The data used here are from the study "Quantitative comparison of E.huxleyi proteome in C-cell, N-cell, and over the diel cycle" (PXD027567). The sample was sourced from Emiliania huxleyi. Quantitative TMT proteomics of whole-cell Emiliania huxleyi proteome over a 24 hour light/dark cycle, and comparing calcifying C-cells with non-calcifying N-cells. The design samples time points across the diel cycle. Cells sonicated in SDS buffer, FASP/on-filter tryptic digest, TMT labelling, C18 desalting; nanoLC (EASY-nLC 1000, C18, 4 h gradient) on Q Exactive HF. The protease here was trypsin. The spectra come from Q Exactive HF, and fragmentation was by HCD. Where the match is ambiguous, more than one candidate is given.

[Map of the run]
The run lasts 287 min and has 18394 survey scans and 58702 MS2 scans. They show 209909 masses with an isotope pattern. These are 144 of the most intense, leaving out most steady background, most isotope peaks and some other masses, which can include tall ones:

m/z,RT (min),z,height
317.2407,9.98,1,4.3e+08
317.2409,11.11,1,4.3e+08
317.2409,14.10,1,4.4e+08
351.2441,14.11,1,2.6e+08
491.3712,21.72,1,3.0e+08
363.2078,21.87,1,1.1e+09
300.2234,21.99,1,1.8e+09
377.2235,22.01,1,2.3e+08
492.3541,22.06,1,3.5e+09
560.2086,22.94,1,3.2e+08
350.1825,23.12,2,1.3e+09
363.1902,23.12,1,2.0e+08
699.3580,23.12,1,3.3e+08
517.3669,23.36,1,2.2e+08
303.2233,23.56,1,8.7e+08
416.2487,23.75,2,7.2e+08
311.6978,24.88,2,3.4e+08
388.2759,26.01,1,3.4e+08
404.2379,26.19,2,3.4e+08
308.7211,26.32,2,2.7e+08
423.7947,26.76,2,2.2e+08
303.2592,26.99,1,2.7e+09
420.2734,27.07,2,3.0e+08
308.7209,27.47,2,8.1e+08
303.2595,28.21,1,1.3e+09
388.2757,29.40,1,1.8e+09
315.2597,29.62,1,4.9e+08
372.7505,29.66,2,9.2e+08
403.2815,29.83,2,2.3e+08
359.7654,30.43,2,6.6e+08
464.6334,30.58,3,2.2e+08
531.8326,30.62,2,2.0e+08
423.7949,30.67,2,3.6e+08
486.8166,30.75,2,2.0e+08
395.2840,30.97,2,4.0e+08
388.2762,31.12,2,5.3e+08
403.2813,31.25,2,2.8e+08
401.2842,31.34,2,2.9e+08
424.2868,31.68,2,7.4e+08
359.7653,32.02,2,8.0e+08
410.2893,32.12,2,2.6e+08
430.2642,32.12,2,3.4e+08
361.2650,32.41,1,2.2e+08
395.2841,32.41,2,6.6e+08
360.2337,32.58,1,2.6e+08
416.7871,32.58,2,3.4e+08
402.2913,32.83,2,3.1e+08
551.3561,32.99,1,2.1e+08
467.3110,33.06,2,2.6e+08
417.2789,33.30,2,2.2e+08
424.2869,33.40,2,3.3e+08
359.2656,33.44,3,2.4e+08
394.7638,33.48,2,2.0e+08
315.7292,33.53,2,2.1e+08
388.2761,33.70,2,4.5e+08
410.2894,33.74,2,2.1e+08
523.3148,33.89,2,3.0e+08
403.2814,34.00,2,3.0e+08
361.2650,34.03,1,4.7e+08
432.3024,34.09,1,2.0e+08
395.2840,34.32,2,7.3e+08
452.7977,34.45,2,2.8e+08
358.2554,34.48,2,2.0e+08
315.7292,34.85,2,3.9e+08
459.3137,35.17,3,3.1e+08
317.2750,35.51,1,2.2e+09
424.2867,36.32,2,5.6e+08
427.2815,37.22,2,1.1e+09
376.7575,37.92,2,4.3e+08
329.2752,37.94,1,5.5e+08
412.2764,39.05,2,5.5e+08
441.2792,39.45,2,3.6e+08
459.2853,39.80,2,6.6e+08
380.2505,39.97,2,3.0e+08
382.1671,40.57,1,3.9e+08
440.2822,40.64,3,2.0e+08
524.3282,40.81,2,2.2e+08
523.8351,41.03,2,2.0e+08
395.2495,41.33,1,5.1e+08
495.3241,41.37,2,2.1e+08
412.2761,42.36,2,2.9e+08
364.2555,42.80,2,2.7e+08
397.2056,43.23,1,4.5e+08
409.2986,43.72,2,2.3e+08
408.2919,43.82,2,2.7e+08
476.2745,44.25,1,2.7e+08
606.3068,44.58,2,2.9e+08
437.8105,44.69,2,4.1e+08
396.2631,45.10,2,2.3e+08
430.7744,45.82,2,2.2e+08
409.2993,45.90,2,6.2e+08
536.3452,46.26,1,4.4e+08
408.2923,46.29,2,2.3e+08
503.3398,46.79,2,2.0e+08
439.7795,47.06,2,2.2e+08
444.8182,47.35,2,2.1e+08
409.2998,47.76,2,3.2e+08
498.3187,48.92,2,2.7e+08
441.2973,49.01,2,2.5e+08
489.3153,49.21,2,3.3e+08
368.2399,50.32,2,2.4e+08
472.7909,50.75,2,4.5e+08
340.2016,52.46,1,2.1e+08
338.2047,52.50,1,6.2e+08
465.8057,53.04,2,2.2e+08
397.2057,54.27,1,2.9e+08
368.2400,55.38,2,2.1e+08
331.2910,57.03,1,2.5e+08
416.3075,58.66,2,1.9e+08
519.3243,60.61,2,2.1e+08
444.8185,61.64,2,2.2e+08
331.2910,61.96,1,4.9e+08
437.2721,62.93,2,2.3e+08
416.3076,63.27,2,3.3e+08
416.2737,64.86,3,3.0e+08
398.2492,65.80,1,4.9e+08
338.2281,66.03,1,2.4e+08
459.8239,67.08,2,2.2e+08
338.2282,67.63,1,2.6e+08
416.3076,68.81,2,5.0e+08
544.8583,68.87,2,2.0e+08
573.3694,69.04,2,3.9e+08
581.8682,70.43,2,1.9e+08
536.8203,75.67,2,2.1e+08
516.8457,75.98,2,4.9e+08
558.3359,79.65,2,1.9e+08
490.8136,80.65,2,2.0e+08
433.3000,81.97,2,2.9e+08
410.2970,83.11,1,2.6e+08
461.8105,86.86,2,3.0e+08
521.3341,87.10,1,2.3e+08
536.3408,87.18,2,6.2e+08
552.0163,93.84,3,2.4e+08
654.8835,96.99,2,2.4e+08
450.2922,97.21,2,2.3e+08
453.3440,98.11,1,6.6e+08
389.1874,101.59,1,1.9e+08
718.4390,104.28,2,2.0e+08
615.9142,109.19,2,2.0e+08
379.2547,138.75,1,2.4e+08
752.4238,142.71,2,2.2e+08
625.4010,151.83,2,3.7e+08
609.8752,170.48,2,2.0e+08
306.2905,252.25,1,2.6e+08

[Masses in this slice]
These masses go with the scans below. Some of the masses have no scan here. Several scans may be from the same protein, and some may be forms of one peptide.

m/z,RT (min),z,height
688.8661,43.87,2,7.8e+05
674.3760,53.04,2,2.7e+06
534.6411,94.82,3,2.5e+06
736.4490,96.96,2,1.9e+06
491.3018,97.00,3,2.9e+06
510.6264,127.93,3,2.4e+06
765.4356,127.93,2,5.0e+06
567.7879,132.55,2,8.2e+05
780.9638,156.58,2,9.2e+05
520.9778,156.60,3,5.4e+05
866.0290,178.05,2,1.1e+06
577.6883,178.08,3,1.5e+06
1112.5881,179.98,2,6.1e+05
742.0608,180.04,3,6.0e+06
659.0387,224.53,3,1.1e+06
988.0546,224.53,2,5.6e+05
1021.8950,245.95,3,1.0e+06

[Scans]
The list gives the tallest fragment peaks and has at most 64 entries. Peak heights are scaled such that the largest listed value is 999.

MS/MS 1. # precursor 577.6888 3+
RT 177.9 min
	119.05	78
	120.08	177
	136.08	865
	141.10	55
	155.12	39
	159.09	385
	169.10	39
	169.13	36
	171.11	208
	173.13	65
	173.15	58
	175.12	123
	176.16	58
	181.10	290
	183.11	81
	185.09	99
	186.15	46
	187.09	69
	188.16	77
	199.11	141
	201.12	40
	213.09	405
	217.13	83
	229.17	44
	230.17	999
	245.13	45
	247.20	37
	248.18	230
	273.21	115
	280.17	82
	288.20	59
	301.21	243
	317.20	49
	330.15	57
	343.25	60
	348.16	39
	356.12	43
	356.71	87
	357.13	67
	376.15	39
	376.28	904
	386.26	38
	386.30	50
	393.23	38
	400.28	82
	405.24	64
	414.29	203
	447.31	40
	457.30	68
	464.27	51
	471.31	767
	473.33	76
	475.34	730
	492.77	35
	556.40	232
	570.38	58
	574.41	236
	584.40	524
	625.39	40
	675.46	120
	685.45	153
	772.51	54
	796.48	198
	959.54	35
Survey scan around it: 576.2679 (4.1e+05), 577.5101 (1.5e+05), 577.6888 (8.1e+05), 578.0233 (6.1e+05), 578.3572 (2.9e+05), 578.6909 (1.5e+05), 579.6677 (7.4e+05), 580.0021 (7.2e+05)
Candidate: (tmt)-ALGIPDYPTVVK(tmt)
How sure: secure, 99%
From: Bromo domain-containing protein (EMIHUDRAFT_441219, R1DHZ2)
Interpreted peaks:
	119.05	78 "unknown"
	120.08	177 "unknown"
	136.08	865 "Y immonium"
	141.10	55 "unknown"
	155.12	39 "unknown"
	159.09	385 "unknown"
	169.10	39 "unknown"
	169.13	36 "unknown"
	171.11	208 "int(LG)"
	173.13	65 "int(TV-CO)"
	173.15	58 "unknown"
	175.12	123 "unknown"
	176.16	58 "unknown"
	181.10	290 "int(PT-H2O)"
	183.11	81 "int(TV-H2O)"
	185.09	99 "int(PD-CO)"
	186.15	46 "unknown"
	187.09	69 "unknown"
	188.16	77 "unknown"
	199.11	141 "int(PT)"
	201.12	40 "int(TV)"
	213.09	405 "int(PD)"
	217.13	83 "unknown"
	229.17	44 "unknown"
	230.17	999 "cleaved tag"
	245.13	45 "unknown"
	247.20	37 "unknown"
	248.18	230 "unknown"
	273.21	115 "a1+"
	280.17	82 "unknown"
	288.20	59 "unknown"
	301.21	243 "b1+"
	317.20	49 "unknown"
	330.15	57 "unknown"
	343.25	60 "unknown"
	348.16	39 "unknown"
	356.12	43 "unknown"
	356.71	87 "unknown"
	357.13	67 "unknown"
	376.15	39 "int(PDY)"
	376.28	904 "y1+"
	386.26	38 "unknown"
	386.30	50 "a2+"
	393.23	38 "unknown"
	400.28	82 "unknown"
	405.24	64 "unknown"
	414.29	203 "b2+"
	447.31	40 "unknown"
	457.30	68 "unknown"
	464.27	51 "unknown"
	471.31	767 "b3+"
	473.33	76 "unknown"
	475.34	730 "y2+"
	492.77	35 "unknown"
	556.40	232 "y3-H2O+"
	570.38	58 "unknown"
	574.41	236 "y3+"
	584.40	524 "b4+"
	625.39	40 "unknown"
	675.46	120 "y4+"
	685.45	153 "unknown"
	772.51	54 "y5+"
	796.48	198 "b6+"
	959.54	35 "b7+"

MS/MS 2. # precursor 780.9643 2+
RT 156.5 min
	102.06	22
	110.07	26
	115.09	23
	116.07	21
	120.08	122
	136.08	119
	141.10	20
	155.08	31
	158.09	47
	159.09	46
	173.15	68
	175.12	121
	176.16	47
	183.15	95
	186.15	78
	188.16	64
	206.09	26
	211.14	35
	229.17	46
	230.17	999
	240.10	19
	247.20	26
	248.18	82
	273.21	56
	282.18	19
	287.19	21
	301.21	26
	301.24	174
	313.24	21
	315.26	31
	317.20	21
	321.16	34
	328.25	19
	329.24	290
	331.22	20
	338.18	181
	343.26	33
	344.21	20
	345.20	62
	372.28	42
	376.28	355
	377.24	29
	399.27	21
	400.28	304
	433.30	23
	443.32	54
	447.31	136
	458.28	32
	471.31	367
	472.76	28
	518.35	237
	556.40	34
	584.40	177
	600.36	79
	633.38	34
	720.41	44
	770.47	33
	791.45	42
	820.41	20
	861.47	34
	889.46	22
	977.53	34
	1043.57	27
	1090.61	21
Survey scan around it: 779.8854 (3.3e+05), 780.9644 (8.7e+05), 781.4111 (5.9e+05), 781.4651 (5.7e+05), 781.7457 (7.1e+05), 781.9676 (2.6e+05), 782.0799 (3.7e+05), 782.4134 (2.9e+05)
Candidate: (tmt)-VAALWASDAAK(tmt)
How sure: secure, 99%
From: MSP domain-containing protein (EHUX00137_LOCUS39537, A0A7S3TJD8)
Interpreted peaks:
	102.06	22 "unknown"
	110.07	26 "unknown"
	115.09	23 "unknown"
	116.07	21 "unknown"
	120.08	122 "unknown"
	136.08	119 "unknown"
	141.10	20 "unknown"
	155.08	31 "unknown"
	158.09	47 "unknown"
	159.09	46 "W immonium"
	173.15	68 "unknown"
	175.12	121 "unknown"
	176.16	47 "unknown"
	183.15	95 "unknown"
	186.15	78 "unknown"
	188.16	64 "unknown"
	206.09	26 "unknown"
	211.14	35 "unknown"
	229.17	46 "unknown"
	230.17	999 "cleaved tag"
	240.10	19 "unknown"
	247.20	26 "unknown"
	248.18	82 "unknown"
	273.21	56 "unknown"
	282.18	19 "unknown"
	287.19	21 "unknown"
	301.21	26 "unknown"
	301.24	174 "a1+"
	313.24	21 "unknown"
	315.26	31 "unknown"
	317.20	21 "unknown"
	321.16	34 "unknown"
	328.25	19 "unknown"
	329.24	290 "b1+"
	331.22	20 "unknown"
	338.18	181 "unknown"
	343.26	33 "unknown"
	344.21	20 "unknown"
	345.20	62 "unknown"
	372.28	42 "a2+"
	376.28	355 "y1+"
	377.24	29 "unknown"
	399.27	21 "unknown"
	400.28	304 "b2+"
	433.30	23 "unknown"
	443.32	54 "a3+"
	447.31	136 "y2+"
	458.28	32 "unknown"
	471.31	367 "b3+"
	472.76	28 "unknown"
	518.35	237 "y3+"
	556.40	34 "a4+"
	584.40	177 "b4+"
	600.36	79 "unknown"
	633.38	34 "y4+"
	720.41	44 "y5+"
	770.47	33 "b5+"
	791.45	42 "y6+"
	820.41	20 "unknown"
	861.47	34 "unknown"
	889.46	22 "unknown"
	977.53	34 "y7+"
	1043.57	27 "b8+"
	1090.61	21 "y8+"

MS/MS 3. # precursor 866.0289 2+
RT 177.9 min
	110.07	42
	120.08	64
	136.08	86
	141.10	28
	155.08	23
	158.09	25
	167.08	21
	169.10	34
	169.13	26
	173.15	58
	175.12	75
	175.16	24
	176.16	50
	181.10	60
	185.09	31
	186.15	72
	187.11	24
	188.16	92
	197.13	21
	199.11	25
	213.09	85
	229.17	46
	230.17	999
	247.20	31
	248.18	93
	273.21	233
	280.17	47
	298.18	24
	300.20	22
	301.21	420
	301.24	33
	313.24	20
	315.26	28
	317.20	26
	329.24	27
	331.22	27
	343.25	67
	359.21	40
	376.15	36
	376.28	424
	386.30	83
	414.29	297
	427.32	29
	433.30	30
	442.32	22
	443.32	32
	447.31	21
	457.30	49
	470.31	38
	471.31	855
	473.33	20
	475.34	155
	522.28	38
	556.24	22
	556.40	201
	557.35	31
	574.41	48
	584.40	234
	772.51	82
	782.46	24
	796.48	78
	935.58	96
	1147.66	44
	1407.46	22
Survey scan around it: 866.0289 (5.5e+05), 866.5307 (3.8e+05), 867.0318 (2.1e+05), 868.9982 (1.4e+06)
The same neutral mass as scan 1, in a different charge state and at about the same time. The peaks in common include scan 1's b2+, b3+, b4+, b6+, y1+, y2+, y3+ and y5+.
Candidate: (tmt)-ALGIPDYPTVVK(tmt)
How sure: secure, 99%
From: Bromo domain-containing protein (EMIHUDRAFT_441219, R1DHZ2)
Interpreted peaks:
	110.07	42 "unknown"
	120.08	64 "unknown"
	136.08	86 "Y immonium"
	141.10	28 "unknown"
	155.08	23 "unknown"
	158.09	25 "unknown"
	167.08	21 "unknown"
	169.10	34 "unknown"
	169.13	26 "unknown"
	173.15	58 "unknown"
	175.12	75 "unknown"
	175.16	24 "unknown"
	176.16	50 "unknown"
	181.10	60 "int(PT-H2O)"
	185.09	31 "int(PD-CO)"
	186.15	72 "unknown"
	187.11	24 "unknown"
	188.16	92 "unknown"
	197.13	21 "unknown"
	199.11	25 "int(PT)"
	213.09	85 "int(PD)"
	229.17	46 "unknown"
	230.17	999 "cleaved tag"
	247.20	31 "unknown"
	248.18	93 "unknown"
	273.21	233 "a1+"
	280.17	47 "int(PTV-H2O)"
	298.18	24 "int(PTV)"
	300.20	22 "unknown"
	301.21	420 "b1+"
	301.24	33 "unknown"
	313.24	20 "unknown"
	315.26	28 "unknown"
	317.20	26 "unknown"
	329.24	27 "unknown"
	331.22	27 "unknown"
	343.25	67 "unknown"
	359.21	40 "unknown"
	376.15	36 "int(PDY)"
	376.28	424 "y1+"
	386.30	83 "a2+"
	414.29	297 "b2+"
	427.32	29 "unknown"
	433.30	30 "unknown"
	442.32	22 "unknown"
	443.32	32 "a3+"
	447.31	21 "unknown"
	457.30	49 "unknown"
	470.31	38 "unknown"
	471.31	855 "b3+"
	473.33	20 "unknown"
	475.34	155 "y2+"
	522.28	38 "unknown"
	556.24	22 "unknown"
	556.40	201 "y3-H2O+"
	557.35	31 "unknown"
	574.41	48 "y3+"
	584.40	234 "b4+"
	772.51	82 "y5+"
	782.46	24 "unknown"
	796.48	78 "b6+"
	935.58	96 "y6+"
	1147.66	44 "y8+"
	1407.46	22 "unknown"

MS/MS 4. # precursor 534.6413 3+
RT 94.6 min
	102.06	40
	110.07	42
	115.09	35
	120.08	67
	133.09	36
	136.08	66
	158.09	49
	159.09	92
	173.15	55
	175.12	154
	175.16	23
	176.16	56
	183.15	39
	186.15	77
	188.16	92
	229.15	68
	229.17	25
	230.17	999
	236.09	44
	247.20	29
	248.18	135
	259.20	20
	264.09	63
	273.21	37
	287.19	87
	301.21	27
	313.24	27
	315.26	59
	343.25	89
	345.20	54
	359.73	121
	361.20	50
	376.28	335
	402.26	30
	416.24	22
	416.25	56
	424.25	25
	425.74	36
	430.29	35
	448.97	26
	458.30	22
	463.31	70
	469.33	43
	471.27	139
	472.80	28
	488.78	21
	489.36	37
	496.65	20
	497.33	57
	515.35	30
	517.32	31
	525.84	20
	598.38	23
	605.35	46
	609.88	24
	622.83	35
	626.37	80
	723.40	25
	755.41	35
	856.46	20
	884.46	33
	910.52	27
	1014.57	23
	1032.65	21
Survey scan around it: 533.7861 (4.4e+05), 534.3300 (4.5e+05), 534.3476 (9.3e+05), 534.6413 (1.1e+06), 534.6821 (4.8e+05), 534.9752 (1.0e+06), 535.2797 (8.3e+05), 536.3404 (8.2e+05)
Candidate: (tmt)-GPLEEEWRK(tmt)
How sure: probable, 90%
From: Uncharacterized protein (EMIHUDRAFT_441396, R1FKT1)
Interpreted peaks:
	102.06	40 "E immonium"
	110.07	42 "unknown"
	115.09	35 "unknown"
	120.08	67 "unknown"
	133.09	36 "unknown"
	136.08	66 "unknown"
	158.09	49 "unknown"
	159.09	92 "W immonium"
	173.15	55 "unknown"
	175.12	154 "unknown"
	175.16	23 "unknown"
	176.16	56 "unknown"
	183.15	39 "unknown"
	186.15	77 "unknown"
	188.16	92 "unknown"
	229.15	68 "unknown"
	229.17	25 "unknown"
	230.17	999 "cleaved tag"
	236.09	44 "unknown"
	247.20	29 "unknown"
	248.18	135 "unknown"
	259.20	20 "a1+"
	264.09	63 "unknown"
	273.21	37 "unknown"
	287.19	87 "b1+"
	301.21	27 "unknown"
	313.24	27 "unknown"
	315.26	59 "unknown"
	343.25	89 "unknown"
	345.20	54 "unknown"
	359.73	121 "y3++"
	361.20	50 "unknown"
	376.28	335 "y1+"
	402.26	30 "unknown"
	416.24	22 "unknown"
	416.25	56 "unknown"
	424.25	25 "y4++"
	425.74	36 "unknown"
	430.29	35 "unknown"
	448.97	26 "unknown"
	458.30	22 "unknown"
	463.31	70 "unknown"
	469.33	43 "a3+"
	471.27	139 "unknown"
	472.80	28 "unknown"
	488.78	21 "y5++"
	489.36	37 "unknown"
	496.65	20 "unknown"
	497.33	57 "b3+"
	515.35	30 "y2-NH3+"
	517.32	31 "unknown"
	525.84	20 "unknown"
	598.38	23 "a4+"
	605.35	46 "unknown"
	609.88	24 "unknown"
	622.83	35 "unknown"
	626.37	80 "b4+"
	723.40	25 "unknown"
	755.41	35 "b5+"
	856.46	20 "a6+"
	884.46	33 "b6+"
	910.52	27 "unknown"
	1014.57	23 "unknown"
	1032.65	21 "unknown"

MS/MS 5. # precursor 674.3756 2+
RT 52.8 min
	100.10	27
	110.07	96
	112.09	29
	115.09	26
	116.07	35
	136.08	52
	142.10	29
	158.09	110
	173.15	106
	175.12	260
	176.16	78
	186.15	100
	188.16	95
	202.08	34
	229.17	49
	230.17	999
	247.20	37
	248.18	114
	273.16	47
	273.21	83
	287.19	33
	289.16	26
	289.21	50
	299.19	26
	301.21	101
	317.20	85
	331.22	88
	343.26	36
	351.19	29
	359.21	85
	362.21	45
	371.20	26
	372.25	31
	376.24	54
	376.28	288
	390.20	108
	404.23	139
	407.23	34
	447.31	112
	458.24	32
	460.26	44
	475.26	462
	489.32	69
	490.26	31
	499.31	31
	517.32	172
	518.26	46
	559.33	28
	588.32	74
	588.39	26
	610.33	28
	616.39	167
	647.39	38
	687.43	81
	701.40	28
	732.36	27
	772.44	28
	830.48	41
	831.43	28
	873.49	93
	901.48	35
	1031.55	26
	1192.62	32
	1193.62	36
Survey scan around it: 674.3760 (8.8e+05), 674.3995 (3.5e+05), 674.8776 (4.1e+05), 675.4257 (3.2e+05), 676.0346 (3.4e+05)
Candidate: (tmt)-SSLVAADSGGVR
How sure: secure, 99%
From: MSP domain-containing protein (EHUX00137_LOCUS39537, A0A7S3TJD8)
Interpreted peaks:
	100.10	27 "unknown"
	110.07	96 "unknown"
	112.09	29 "R-NH3 immonium"
	115.09	26 "unknown"
	116.07	35 "unknown"
	136.08	52 "unknown"
	142.10	29 "unknown"
	158.09	110 "y1-NH3+"
	173.15	106 "unknown"
	175.12	260 "y1+"
	176.16	78 "unknown"
	186.15	100 "unknown"
	188.16	95 "unknown"
	202.08	34 "int(SGG)"
	229.17	49 "unknown"
	230.17	999 "cleaved tag"
	247.20	37 "unknown"
	248.18	114 "unknown"
	273.16	47 "unknown"
	273.21	83 "unknown"
	287.19	33 "unknown"
	289.16	26 "unknown"
	289.21	50 "a1+"
	299.19	26 "unknown"
	301.21	101 "unknown"
	317.20	85 "b1+"
	331.22	88 "unknown"
	343.26	36 "unknown"
	351.19	29 "unknown"
	359.21	85 "unknown"
	362.21	45 "unknown"
	371.20	26 "y4-NH3+"
	372.25	31 "unknown"
	376.24	54 "a2+"
	376.28	288 "unknown"
	390.20	108 "unknown"
	404.23	139 "b2+"
	407.23	34 "unknown"
	447.31	112 "unknown"
	458.24	32 "y5-NH3+"
	460.26	44 "unknown"
	475.26	462 "y5+"
	489.32	69 "a3+"
	490.26	31 "unknown"
	499.31	31 "b3-H2O+"
	517.32	172 "b3+"
	518.26	46 "unknown"
	559.33	28 "unknown"
	588.32	74 "unknown"
	588.39	26 "a4+"
	610.33	28 "unknown"
	616.39	167 "b4+"
	647.39	38 "unknown"
	687.43	81 "b5+"
	701.40	28 "unknown"
	732.36	27 "y8+"
	772.44	28 "unknown"
	830.48	41 "unknown"
	831.43	28 "y9+"
	873.49	93 "b7+"
	901.48	35 "unknown"
	1031.55	26 "y11+"
	1192.62	32 "unknown"
	1193.62	36 "unknown"
Probable co-eluting peptide: (tmt)-ETQLAEAK(tmt) [z=2] - y1+ 376.28, y2+ 447.31, b2+ 460.26, b3+ 588.32, y4+ 647.39, b4+ 701.40, b5+ 772.44, b6+ 901.48

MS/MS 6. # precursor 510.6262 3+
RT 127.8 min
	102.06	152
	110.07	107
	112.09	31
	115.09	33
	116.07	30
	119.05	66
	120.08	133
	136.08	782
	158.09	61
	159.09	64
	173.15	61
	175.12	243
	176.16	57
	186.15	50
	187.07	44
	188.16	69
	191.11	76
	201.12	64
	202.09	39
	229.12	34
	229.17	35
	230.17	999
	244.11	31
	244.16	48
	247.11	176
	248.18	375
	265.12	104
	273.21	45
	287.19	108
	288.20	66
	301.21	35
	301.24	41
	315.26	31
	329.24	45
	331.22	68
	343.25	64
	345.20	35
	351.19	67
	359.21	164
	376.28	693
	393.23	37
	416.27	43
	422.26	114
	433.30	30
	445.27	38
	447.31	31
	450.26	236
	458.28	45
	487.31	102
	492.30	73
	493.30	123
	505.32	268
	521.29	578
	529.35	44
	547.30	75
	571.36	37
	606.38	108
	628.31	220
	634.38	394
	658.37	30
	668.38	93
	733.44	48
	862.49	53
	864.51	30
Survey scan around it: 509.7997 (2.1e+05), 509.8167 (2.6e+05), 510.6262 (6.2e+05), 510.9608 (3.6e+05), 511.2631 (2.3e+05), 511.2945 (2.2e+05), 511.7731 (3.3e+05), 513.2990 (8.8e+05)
Candidate: (tmt)-GYALVEYEK(tmt)
How sure: secure, 99%
From: RNA-binding protein 8A (EHUX00137_LOCUS44345, A0A7S3TV21)
Interpreted peaks:
	102.06	152 "E immonium"
	110.07	107 "unknown"
	112.09	31 "unknown"
	115.09	33 "unknown"
	116.07	30 "unknown"
	119.05	66 "unknown"
	120.08	133 "unknown"
	136.08	782 "Y immonium"
	158.09	61 "unknown"
	159.09	64 "unknown"
	173.15	61 "unknown"
	175.12	243 "unknown"
	176.16	57 "unknown"
	186.15	50 "unknown"
	187.07	44 "unknown"
	188.16	69 "unknown"
	191.11	76 "unknown"
	201.12	64 "int(VE-CO)"
	202.09	39 "unknown"
	229.12	34 "int(VE)"
	229.17	35 "unknown"
	230.17	999 "cleaved tag"
	244.11	31 "unknown"
	244.16	48 "y2-H2O++"
	247.11	176 "unknown"
	248.18	375 "unknown"
	265.12	104 "unknown"
	273.21	45 "unknown"
	287.19	108 "b1+"
	288.20	66 "unknown"
	301.21	35 "unknown"
	301.24	41 "unknown"
	315.26	31 "unknown"
	329.24	45 "unknown"
	331.22	68 "unknown"
	343.25	64 "unknown"
	345.20	35 "unknown"
	351.19	67 "unknown"
	359.21	164 "unknown"
	376.28	693 "y1+"
	393.23	37 "unknown"
	416.27	43 "unknown"
	422.26	114 "a2+"
	433.30	30 "unknown"
	445.27	38 "unknown"
	447.31	31 "unknown"
	450.26	236 "b2+"
	458.28	45 "unknown"
	487.31	102 "y2-H2O+"
	492.30	73 "unknown"
	493.30	123 "a3+"
	505.32	268 "y2+"
	521.29	578 "b3+"
	529.35	44 "unknown"
	547.30	75 "unknown"
	571.36	37 "unknown"
	606.38	108 "a4+"
	628.31	220 "unknown"
	634.38	394 "b4+"
	658.37	30 "unknown"
	668.38	93 "y3+"
	733.44	48 "b5+"
	862.49	53 "b6+"
	864.51	30 "unknown"

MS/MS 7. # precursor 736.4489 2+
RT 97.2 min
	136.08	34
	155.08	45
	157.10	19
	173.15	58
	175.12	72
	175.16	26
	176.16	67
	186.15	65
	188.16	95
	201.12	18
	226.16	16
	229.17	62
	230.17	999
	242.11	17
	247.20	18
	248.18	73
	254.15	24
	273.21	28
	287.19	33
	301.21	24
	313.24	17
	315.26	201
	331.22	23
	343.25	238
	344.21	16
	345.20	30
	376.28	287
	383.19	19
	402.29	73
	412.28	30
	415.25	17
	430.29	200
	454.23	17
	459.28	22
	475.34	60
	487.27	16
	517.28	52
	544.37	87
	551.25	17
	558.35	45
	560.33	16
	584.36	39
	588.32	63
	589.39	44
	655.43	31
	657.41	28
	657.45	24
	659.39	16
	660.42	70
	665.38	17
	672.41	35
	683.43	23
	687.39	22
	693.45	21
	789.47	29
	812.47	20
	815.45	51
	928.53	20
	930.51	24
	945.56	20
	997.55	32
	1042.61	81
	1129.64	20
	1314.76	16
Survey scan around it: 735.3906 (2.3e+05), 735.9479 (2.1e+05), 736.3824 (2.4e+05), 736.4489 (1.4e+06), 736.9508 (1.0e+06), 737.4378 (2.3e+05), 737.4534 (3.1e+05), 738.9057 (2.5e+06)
Candidate: (tmt)-LSPGVEANVK(tmt)
How sure: secure, 99%
From: Bromo domain-containing protein (EMIHUDRAFT_441219, R1DHZ2)
Interpreted peaks:
	136.08	34 "unknown"
	155.08	45 "unknown"
	157.10	19 "unknown"
	173.15	58 "unknown"
	175.12	72 "unknown"
	175.16	26 "unknown"
	176.16	67 "unknown"
	186.15	65 "unknown"
	188.16	95 "unknown"
	201.12	18 "unknown"
	226.16	16 "unknown"
	229.17	62 "unknown"
	230.17	999 "cleaved tag"
	242.11	17 "int(SPG)"
	247.20	18 "unknown"
	248.18	73 "unknown"
	254.15	24 "int(PGV)"
	273.21	28 "unknown"
	287.19	33 "unknown"
	301.21	24 "unknown"
	313.24	17 "unknown"
	315.26	201 "a1+"
	331.22	23 "unknown"
	343.25	238 "b1+"
	344.21	16 "unknown"
	345.20	30 "unknown"
	376.28	287 "y1+"
	383.19	19 "int(PGVE)"
	402.29	73 "a2+"
	412.28	30 "b2-H2O+"
	415.25	17 "unknown"
	430.29	200 "b2+"
	454.23	17 "int(PGVEA)"
	459.28	22 "unknown"
	475.34	60 "y2+"
	487.27	16 "unknown"
	517.28	52 "unknown"
	544.37	87 "unknown"
	551.25	17 "unknown"
	558.35	45 "unknown"
	560.33	16 "unknown"
	584.36	39 "b4+"
	588.32	63 "unknown"
	589.39	44 "y3+"
	655.43	31 "a5+"
	657.41	28 "unknown"
	657.45	24 "unknown"
	659.39	16 "unknown"
	660.42	70 "y4+"
	665.38	17 "unknown"
	672.41	35 "unknown"
	683.43	23 "b5+"
	687.39	22 "unknown"
	693.45	21 "unknown"
	789.47	29 "y5+"
	812.47	20 "b6+"
	815.45	51 "unknown"
	928.53	20 "y7-NH3+"
	930.51	24 "unknown"
	945.56	20 "y7+"
	997.55	32 "b8+"
	1042.61	81 "y8+"
	1129.64	20 "y9+"
	1314.76	16 "unknown"

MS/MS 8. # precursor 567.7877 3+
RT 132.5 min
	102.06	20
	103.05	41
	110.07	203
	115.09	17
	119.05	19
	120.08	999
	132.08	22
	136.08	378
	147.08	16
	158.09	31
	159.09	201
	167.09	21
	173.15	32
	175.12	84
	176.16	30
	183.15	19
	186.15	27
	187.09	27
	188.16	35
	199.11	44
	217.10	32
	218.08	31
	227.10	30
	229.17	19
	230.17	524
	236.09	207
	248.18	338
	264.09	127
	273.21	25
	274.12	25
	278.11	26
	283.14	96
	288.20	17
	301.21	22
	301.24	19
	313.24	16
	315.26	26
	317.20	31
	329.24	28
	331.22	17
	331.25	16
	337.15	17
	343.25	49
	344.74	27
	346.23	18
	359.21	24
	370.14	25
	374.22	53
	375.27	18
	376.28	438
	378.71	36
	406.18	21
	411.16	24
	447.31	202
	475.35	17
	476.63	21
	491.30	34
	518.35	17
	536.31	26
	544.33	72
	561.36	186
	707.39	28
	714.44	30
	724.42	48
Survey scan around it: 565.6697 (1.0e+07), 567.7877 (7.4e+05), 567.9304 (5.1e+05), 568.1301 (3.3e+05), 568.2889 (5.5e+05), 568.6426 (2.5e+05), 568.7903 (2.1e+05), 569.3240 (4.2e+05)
Candidate: unidentified

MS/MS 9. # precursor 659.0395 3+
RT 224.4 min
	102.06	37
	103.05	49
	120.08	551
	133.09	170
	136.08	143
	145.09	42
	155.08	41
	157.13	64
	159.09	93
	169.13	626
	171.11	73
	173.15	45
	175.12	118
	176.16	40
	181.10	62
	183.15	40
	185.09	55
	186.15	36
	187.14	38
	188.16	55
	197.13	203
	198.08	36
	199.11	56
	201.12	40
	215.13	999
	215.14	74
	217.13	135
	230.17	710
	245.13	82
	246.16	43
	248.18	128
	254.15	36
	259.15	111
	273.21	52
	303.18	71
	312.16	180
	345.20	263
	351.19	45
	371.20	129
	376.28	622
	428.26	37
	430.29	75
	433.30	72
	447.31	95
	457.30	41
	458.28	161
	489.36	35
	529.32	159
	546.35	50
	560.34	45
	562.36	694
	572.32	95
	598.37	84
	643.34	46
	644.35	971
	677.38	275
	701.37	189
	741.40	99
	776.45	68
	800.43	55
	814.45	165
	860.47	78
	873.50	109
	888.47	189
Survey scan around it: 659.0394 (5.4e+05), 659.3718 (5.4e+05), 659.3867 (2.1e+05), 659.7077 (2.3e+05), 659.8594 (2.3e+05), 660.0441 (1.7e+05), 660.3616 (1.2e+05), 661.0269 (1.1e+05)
Candidate: (tmt)-DIADPFLTPVDWK(tmt)
How sure: secure, 99%
From: Bromo domain-containing protein (EMIHUDRAFT_441219, R1DHZ2)
Interpreted peaks:
	102.06	37 "unknown"
	103.05	49 "unknown"
	120.08	551 "F immonium"
	133.09	170 "unknown"
	136.08	143 "unknown"
	145.09	42 "unknown"
	155.08	41 "unknown"
	157.13	64 "unknown"
	159.09	93 "W immonium"
	169.13	626 "int(PV-CO)"
	171.11	73 "int(TP-CO)"
	173.15	45 "unknown"
	175.12	118 "unknown"
	176.16	40 "unknown"
	181.10	62 "int(TP-H2O)"
	183.15	40 "unknown"
	185.09	55 "unknown"
	186.15	36 "unknown"
	187.14	38 "int(LT-CO)"
	188.16	55 "unknown"
	197.13	203 "int(PV)"
	198.08	36 "unknown"
	199.11	56 "int(TP)"
	201.12	40 "unknown"
	215.13	999 "unknown"
	215.14	74 "int(LT)"
	217.13	135 "int(PF-CO)"
	230.17	710 "cleaved tag"
	245.13	82 "int(PF)"
	246.16	43 "unknown"
	248.18	128 "unknown"
	254.15	36 "unknown"
	259.15	111 "unknown"
	273.21	52 "unknown"
	303.18	71 "unknown"
	312.16	180 "int(PVD)"
	345.20	263 "b1+"
	351.19	45 "unknown"
	371.20	129 "unknown"
	376.28	622 "y1+"
	428.26	37 "unknown"
	430.29	75 "a2+"
	433.30	72 "unknown"
	447.31	95 "unknown"
	457.30	41 "unknown"
	458.28	161 "b2+"
	489.36	35 "unknown"
	529.32	159 "b3+"
	546.35	50 "unknown"
	560.34	45 "unknown"
	562.36	694 "y2+"
	572.32	95 "unknown"
	598.37	84 "unknown"
	643.34	46 "unknown"
	644.35	971 "b4+"
	677.38	275 "y3+"
	701.37	189 "unknown"
	741.40	99 "b5+"
	776.45	68 "y4+"
	800.43	55 "unknown"
	814.45	165 "unknown"
	860.47	78 "a6+"
	873.50	109 "y5+"
	888.47	189 "b6+"

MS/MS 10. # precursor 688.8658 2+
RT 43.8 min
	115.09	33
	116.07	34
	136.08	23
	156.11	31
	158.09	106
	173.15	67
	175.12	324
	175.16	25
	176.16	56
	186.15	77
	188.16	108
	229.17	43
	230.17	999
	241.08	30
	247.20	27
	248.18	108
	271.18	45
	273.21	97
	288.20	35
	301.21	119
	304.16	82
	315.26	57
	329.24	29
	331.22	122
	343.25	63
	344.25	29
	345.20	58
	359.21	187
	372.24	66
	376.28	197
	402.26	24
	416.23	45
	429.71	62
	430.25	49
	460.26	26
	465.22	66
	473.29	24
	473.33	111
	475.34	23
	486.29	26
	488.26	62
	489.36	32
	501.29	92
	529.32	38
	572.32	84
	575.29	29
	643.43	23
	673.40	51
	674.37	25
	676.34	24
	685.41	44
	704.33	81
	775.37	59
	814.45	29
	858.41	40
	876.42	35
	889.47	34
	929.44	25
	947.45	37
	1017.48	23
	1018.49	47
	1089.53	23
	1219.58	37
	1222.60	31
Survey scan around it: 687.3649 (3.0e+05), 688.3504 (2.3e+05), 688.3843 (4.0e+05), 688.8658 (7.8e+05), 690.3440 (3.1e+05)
Candidate: (tmt)-EESEATAAALR
How sure: secure, 99%
From: MSP domain-containing protein (EHUX00137_LOCUS39537, A0A7S3TJD8)
Interpreted peaks:
	115.09	33 "unknown"
	116.07	34 "unknown"
	136.08	23 "unknown"
	156.11	31 "unknown"
	158.09	106 "y1-NH3+"
	173.15	67 "unknown"
	175.12	324 "y1+"
	175.16	25 "unknown"
	176.16	56 "unknown"
	186.15	77 "unknown"
	188.16	108 "unknown"
	229.17	43 "unknown"
	230.17	999 "cleaved tag"
	241.08	30 "unknown"
	247.20	27 "unknown"
	248.18	108 "unknown"
	271.18	45 "y2-NH3+"
	273.21	97 "unknown"
	288.20	35 "y2+"
	301.21	119 "unknown"
	304.16	82 "unknown"
	315.26	57 "unknown"
	329.24	29 "unknown"
	331.22	122 "a1+"
	343.25	63 "unknown"
	344.25	29 "unknown"
	345.20	58 "unknown"
	359.21	187 "b1+"
	372.24	66 "unknown"
	376.28	197 "unknown"
	402.26	24 "unknown"
	416.23	45 "unknown"
	429.71	62 "unknown"
	430.25	49 "unknown"
	460.26	26 "a2+"
	465.22	66 "unknown"
	473.29	24 "unknown"
	473.33	111 "unknown"
	475.34	23 "unknown"
	486.29	26 "unknown"
	488.26	62 "b2+"
	489.36	32 "unknown"
	501.29	92 "unknown"
	529.32	38 "unknown"
	572.32	84 "unknown"
	575.29	29 "b3+"
	643.43	23 "unknown"
	673.40	51 "y7+"
	674.37	25 "unknown"
	676.34	24 "a4+"
	685.41	44 "unknown"
	704.33	81 "b4+"
	775.37	59 "b5+"
	814.45	29 "unknown"
	858.41	40 "b6-H2O+"
	876.42	35 "b6+"
	889.47	34 "y9+"
	929.44	25 "b7-H2O+"
	947.45	37 "b7+"
	1017.48	23 "unknown"
	1018.49	47 "b8+"
	1089.53	23 "b9+"
	1219.58	37 "unknown"
	1222.60	31 "unknown"

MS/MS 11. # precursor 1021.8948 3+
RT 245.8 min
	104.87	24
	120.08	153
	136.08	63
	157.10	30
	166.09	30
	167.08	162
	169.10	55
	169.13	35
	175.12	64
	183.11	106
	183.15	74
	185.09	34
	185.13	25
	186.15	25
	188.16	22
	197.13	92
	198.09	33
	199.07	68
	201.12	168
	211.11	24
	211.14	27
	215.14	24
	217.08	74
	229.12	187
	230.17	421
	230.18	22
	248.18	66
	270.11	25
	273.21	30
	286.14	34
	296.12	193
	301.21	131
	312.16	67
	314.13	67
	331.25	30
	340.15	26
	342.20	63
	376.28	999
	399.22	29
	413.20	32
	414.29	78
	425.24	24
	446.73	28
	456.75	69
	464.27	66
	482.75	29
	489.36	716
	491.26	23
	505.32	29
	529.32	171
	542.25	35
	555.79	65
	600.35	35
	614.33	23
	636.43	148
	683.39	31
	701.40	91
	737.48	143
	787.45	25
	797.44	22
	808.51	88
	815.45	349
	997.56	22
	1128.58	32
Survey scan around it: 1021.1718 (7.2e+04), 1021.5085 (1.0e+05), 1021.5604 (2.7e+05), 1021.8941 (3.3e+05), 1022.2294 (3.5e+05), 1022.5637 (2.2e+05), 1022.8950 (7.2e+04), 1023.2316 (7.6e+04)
Candidate: (tmt)-ALDATNPSEVEIDIDTLDLATFLK(tmt) selected as M+1
How sure: secure, 99%
From: Bromo domain-containing protein (EMIHUDRAFT_441219, R1DHZ2)
Interpreted peaks:
	104.87	24 "unknown"
	120.08	153 "F immonium"
	136.08	63 "unknown"
	157.10	30 "int(PS-CO)"
	166.09	30 "unknown"
	167.08	162 "int(PS-H2O)"
	169.10	55 "unknown"
	169.13	35 "unknown"
	175.12	64 "unknown"
	183.11	106 "unknown"
	183.15	74 "unknown"
	185.09	34 "int(PS)"
	185.13	25 "int(LA)"
	186.15	25 "unknown"
	188.16	22 "unknown"
	197.13	92 "int(TL-H2O)"
	198.09	33 "unknown"
	199.07	68 "int(SE-H2O)"
	201.12	168 "int(LD-CO)"
	211.11	24 "unknown"
	211.14	27 "unknown"
	215.14	24 "int(TL)"
	217.08	74 "int(SE)"
	229.12	187 "int(LD)"
	230.17	421 "cleaved tag"
	230.18	22 "unknown"
	248.18	66 "unknown"
	270.11	25 "unknown"
	273.21	30 "a1+"
	286.14	34 "unknown"
	296.12	193 "int(PSE-H2O)"
	301.21	131 "b1+"
	312.16	67 "unknown"
	314.13	67 "int(PSE)"
	331.25	30 "unknown"
	340.15	26 "unknown"
	342.20	63 "int(VEI)"
	376.28	999 "y1+"
	399.22	29 "unknown"
	413.20	32 "int(PSEV)"
	414.29	78 "b2+"
	425.24	24 "unknown"
	446.73	28 "unknown"
	456.75	69 "unknown"
	464.27	66 "unknown"
	482.75	29 "unknown"
	489.36	716 "y2+"
	491.26	23 "unknown"
	505.32	29 "unknown"
	529.32	171 "b3+"
	542.25	35 "int(PSEVE)"
	555.79	65 "unknown"
	600.35	35 "b4+"
	614.33	23 "unknown"
	636.43	148 "y3+"
	683.39	31 "y10++"
	701.40	91 "b5+"
	737.48	143 "y4+"
	787.45	25 "a6+"
	797.44	22 "unknown"
	808.51	88 "y5+"
	815.45	349 "b6+"
	997.56	22 "unknown"
	1128.58	32 "b9+"

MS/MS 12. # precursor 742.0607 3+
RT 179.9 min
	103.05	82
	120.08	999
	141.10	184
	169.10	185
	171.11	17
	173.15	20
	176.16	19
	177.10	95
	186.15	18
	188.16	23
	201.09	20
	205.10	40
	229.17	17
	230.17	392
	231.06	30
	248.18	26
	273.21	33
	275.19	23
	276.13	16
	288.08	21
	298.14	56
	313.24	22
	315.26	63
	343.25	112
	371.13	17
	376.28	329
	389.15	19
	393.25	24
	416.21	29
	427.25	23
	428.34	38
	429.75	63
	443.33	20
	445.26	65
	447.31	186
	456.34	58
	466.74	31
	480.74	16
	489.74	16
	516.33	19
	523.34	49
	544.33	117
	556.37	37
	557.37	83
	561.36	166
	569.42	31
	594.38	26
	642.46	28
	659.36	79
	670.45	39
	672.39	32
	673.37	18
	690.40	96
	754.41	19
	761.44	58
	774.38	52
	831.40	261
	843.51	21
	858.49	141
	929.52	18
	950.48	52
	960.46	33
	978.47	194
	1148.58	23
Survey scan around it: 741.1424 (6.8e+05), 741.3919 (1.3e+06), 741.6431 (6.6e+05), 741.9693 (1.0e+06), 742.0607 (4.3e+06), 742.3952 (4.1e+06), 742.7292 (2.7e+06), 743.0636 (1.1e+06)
Candidate: (tmt)-GGTVDDGFLGFAPAENAK(tmt)
How sure: secure, 99%
From: Uncharacterized protein (EMIHUDRAFT_441396, R1FKT1)
Interpreted peaks:
	103.05	82 "unknown"
	120.08	999 "F immonium"
	141.10	184 "int(AP-CO)"
	169.10	185 "int(AP)"
	171.11	17 "int(LG)"
	173.15	20 "unknown"
	176.16	19 "unknown"
	177.10	95 "int(GF-CO)"
	186.15	18 "unknown"
	188.16	23 "unknown"
	201.09	20 "int(AE)"
	205.10	40 "int(GF)"
	229.17	17 "unknown"
	230.17	392 "cleaved tag"
	231.06	30 "int(DD)"
	248.18	26 "unknown"
	273.21	33 "unknown"
	275.19	23 "unknown"
	276.13	16 "int(GFA)"
	288.08	21 "int(DDG)"
	298.14	56 "int(PAE)"
	313.24	22 "unknown"
	315.26	63 "unknown"
	343.25	112 "unknown"
	371.13	17 "unknown"
	376.28	329 "y1+"
	389.15	19 "unknown"
	393.25	24 "unknown"
	416.21	29 "unknown"
	427.25	23 "b3-H2O+"
	428.34	38 "unknown"
	429.75	63 "y6++"
	443.33	20 "unknown"
	445.26	65 "b3+"
	447.31	186 "y2+"
	456.34	58 "unknown"
	466.74	31 "unknown"
	480.74	16 "unknown"
	489.74	16 "unknown"
	516.33	19 "a4+"
	523.34	49 "unknown"
	544.33	117 "b4+"
	556.37	37 "unknown"
	557.37	83 "unknown"
	561.36	166 "y3+"
	569.42	31 "unknown"
	594.38	26 "unknown"
	642.46	28 "unknown"
	659.36	79 "b5+"
	670.45	39 "unknown"
	672.39	32 "y4-H2O+"
	673.37	18 "y4-NH3+"
	690.40	96 "y4+"
	754.41	19 "unknown"
	761.44	58 "y5+"
	774.38	52 "b6+"
	831.40	261 "b7+"
	843.51	21 "unknown"
	858.49	141 "y6+"
	929.52	18 "y7+"
	950.48	52 "a8+"
	960.46	33 "b8-H2O+"
	978.47	194 "b8+"
	1148.58	23 "b10+"

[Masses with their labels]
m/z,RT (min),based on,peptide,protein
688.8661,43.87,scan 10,(tmt)-EESEATAAALR,MSP domain-containing protein (A0A7S3TJD8)
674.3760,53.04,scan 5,(tmt)-SSLVAADSGGVR,MSP domain-containing protein (A0A7S3TJD8)
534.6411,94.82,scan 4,(tmt)-GPLEEEWRK(tmt),Uncharacterized protein (R1FKT1)
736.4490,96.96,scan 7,(tmt)-LSPGVEANVK(tmt),Bromo domain-containing protein (R1DHZ2)
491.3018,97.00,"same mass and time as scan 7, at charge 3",(tmt)-LSPGVEANVK(tmt),Bromo domain-containing protein (R1DHZ2)
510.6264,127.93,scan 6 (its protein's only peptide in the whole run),(tmt)-GYALVEYEK(tmt),RNA-binding protein 8A (A0A7S3TV21) (rests on one peptide)
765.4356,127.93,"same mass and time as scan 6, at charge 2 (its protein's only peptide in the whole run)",(tmt)-GYALVEYEK(tmt),RNA-binding protein 8A (A0A7S3TV21) (rests on one peptide)
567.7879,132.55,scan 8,unknown,-
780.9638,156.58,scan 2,(tmt)-VAALWASDAAK(tmt),MSP domain-containing protein (A0A7S3TJD8)
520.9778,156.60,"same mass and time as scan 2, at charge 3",(tmt)-VAALWASDAAK(tmt),MSP domain-containing protein (A0A7S3TJD8)
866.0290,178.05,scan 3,(tmt)-ALGIPDYPTVVK(tmt),Bromo domain-containing protein (R1DHZ2)
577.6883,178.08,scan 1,(tmt)-ALGIPDYPTVVK(tmt),Bromo domain-containing protein (R1DHZ2)
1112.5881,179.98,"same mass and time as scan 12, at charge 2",(tmt)-GGTVDDGFLGFAPAENAK(tmt),Uncharacterized protein (R1FKT1)
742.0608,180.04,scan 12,(tmt)-GGTVDDGFLGFAPAENAK(tmt),Uncharacterized protein (R1FKT1)
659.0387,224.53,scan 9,(tmt)-DIADPFLTPVDWK(tmt),Bromo domain-containing protein (R1DHZ2)
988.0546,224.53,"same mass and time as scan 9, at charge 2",(tmt)-DIADPFLTPVDWK(tmt),Bromo domain-containing protein (R1DHZ2)
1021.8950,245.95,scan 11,(tmt)-ALDATNPSEVEIDIDTLDLATFLK(tmt) selected as M+1,Bromo domain-containing protein (R1DHZ2)

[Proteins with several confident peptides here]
- Scans 1, 3, 7, 9 and 11: 4 peptides of Bromo domain-containing protein (EMIHUDRAFT_441219, R1DHZ2). These scans cover residues 11-20, 156-180 and 292-315 of its 332 residues.
- Scans 2, 5 and 10: 3 peptides of MSP domain-containing protein (EHUX00137_LOCUS39537, A0A7S3TJD8). These scans cover residues 127-137, 146-157 and 309-319 of its 399 residues.
- Scans 4 and 12: 2 peptides of Uncharacterized protein (EMIHUDRAFT_441396, R1FKT1). These scans cover residues 60-86 of its 184 residues.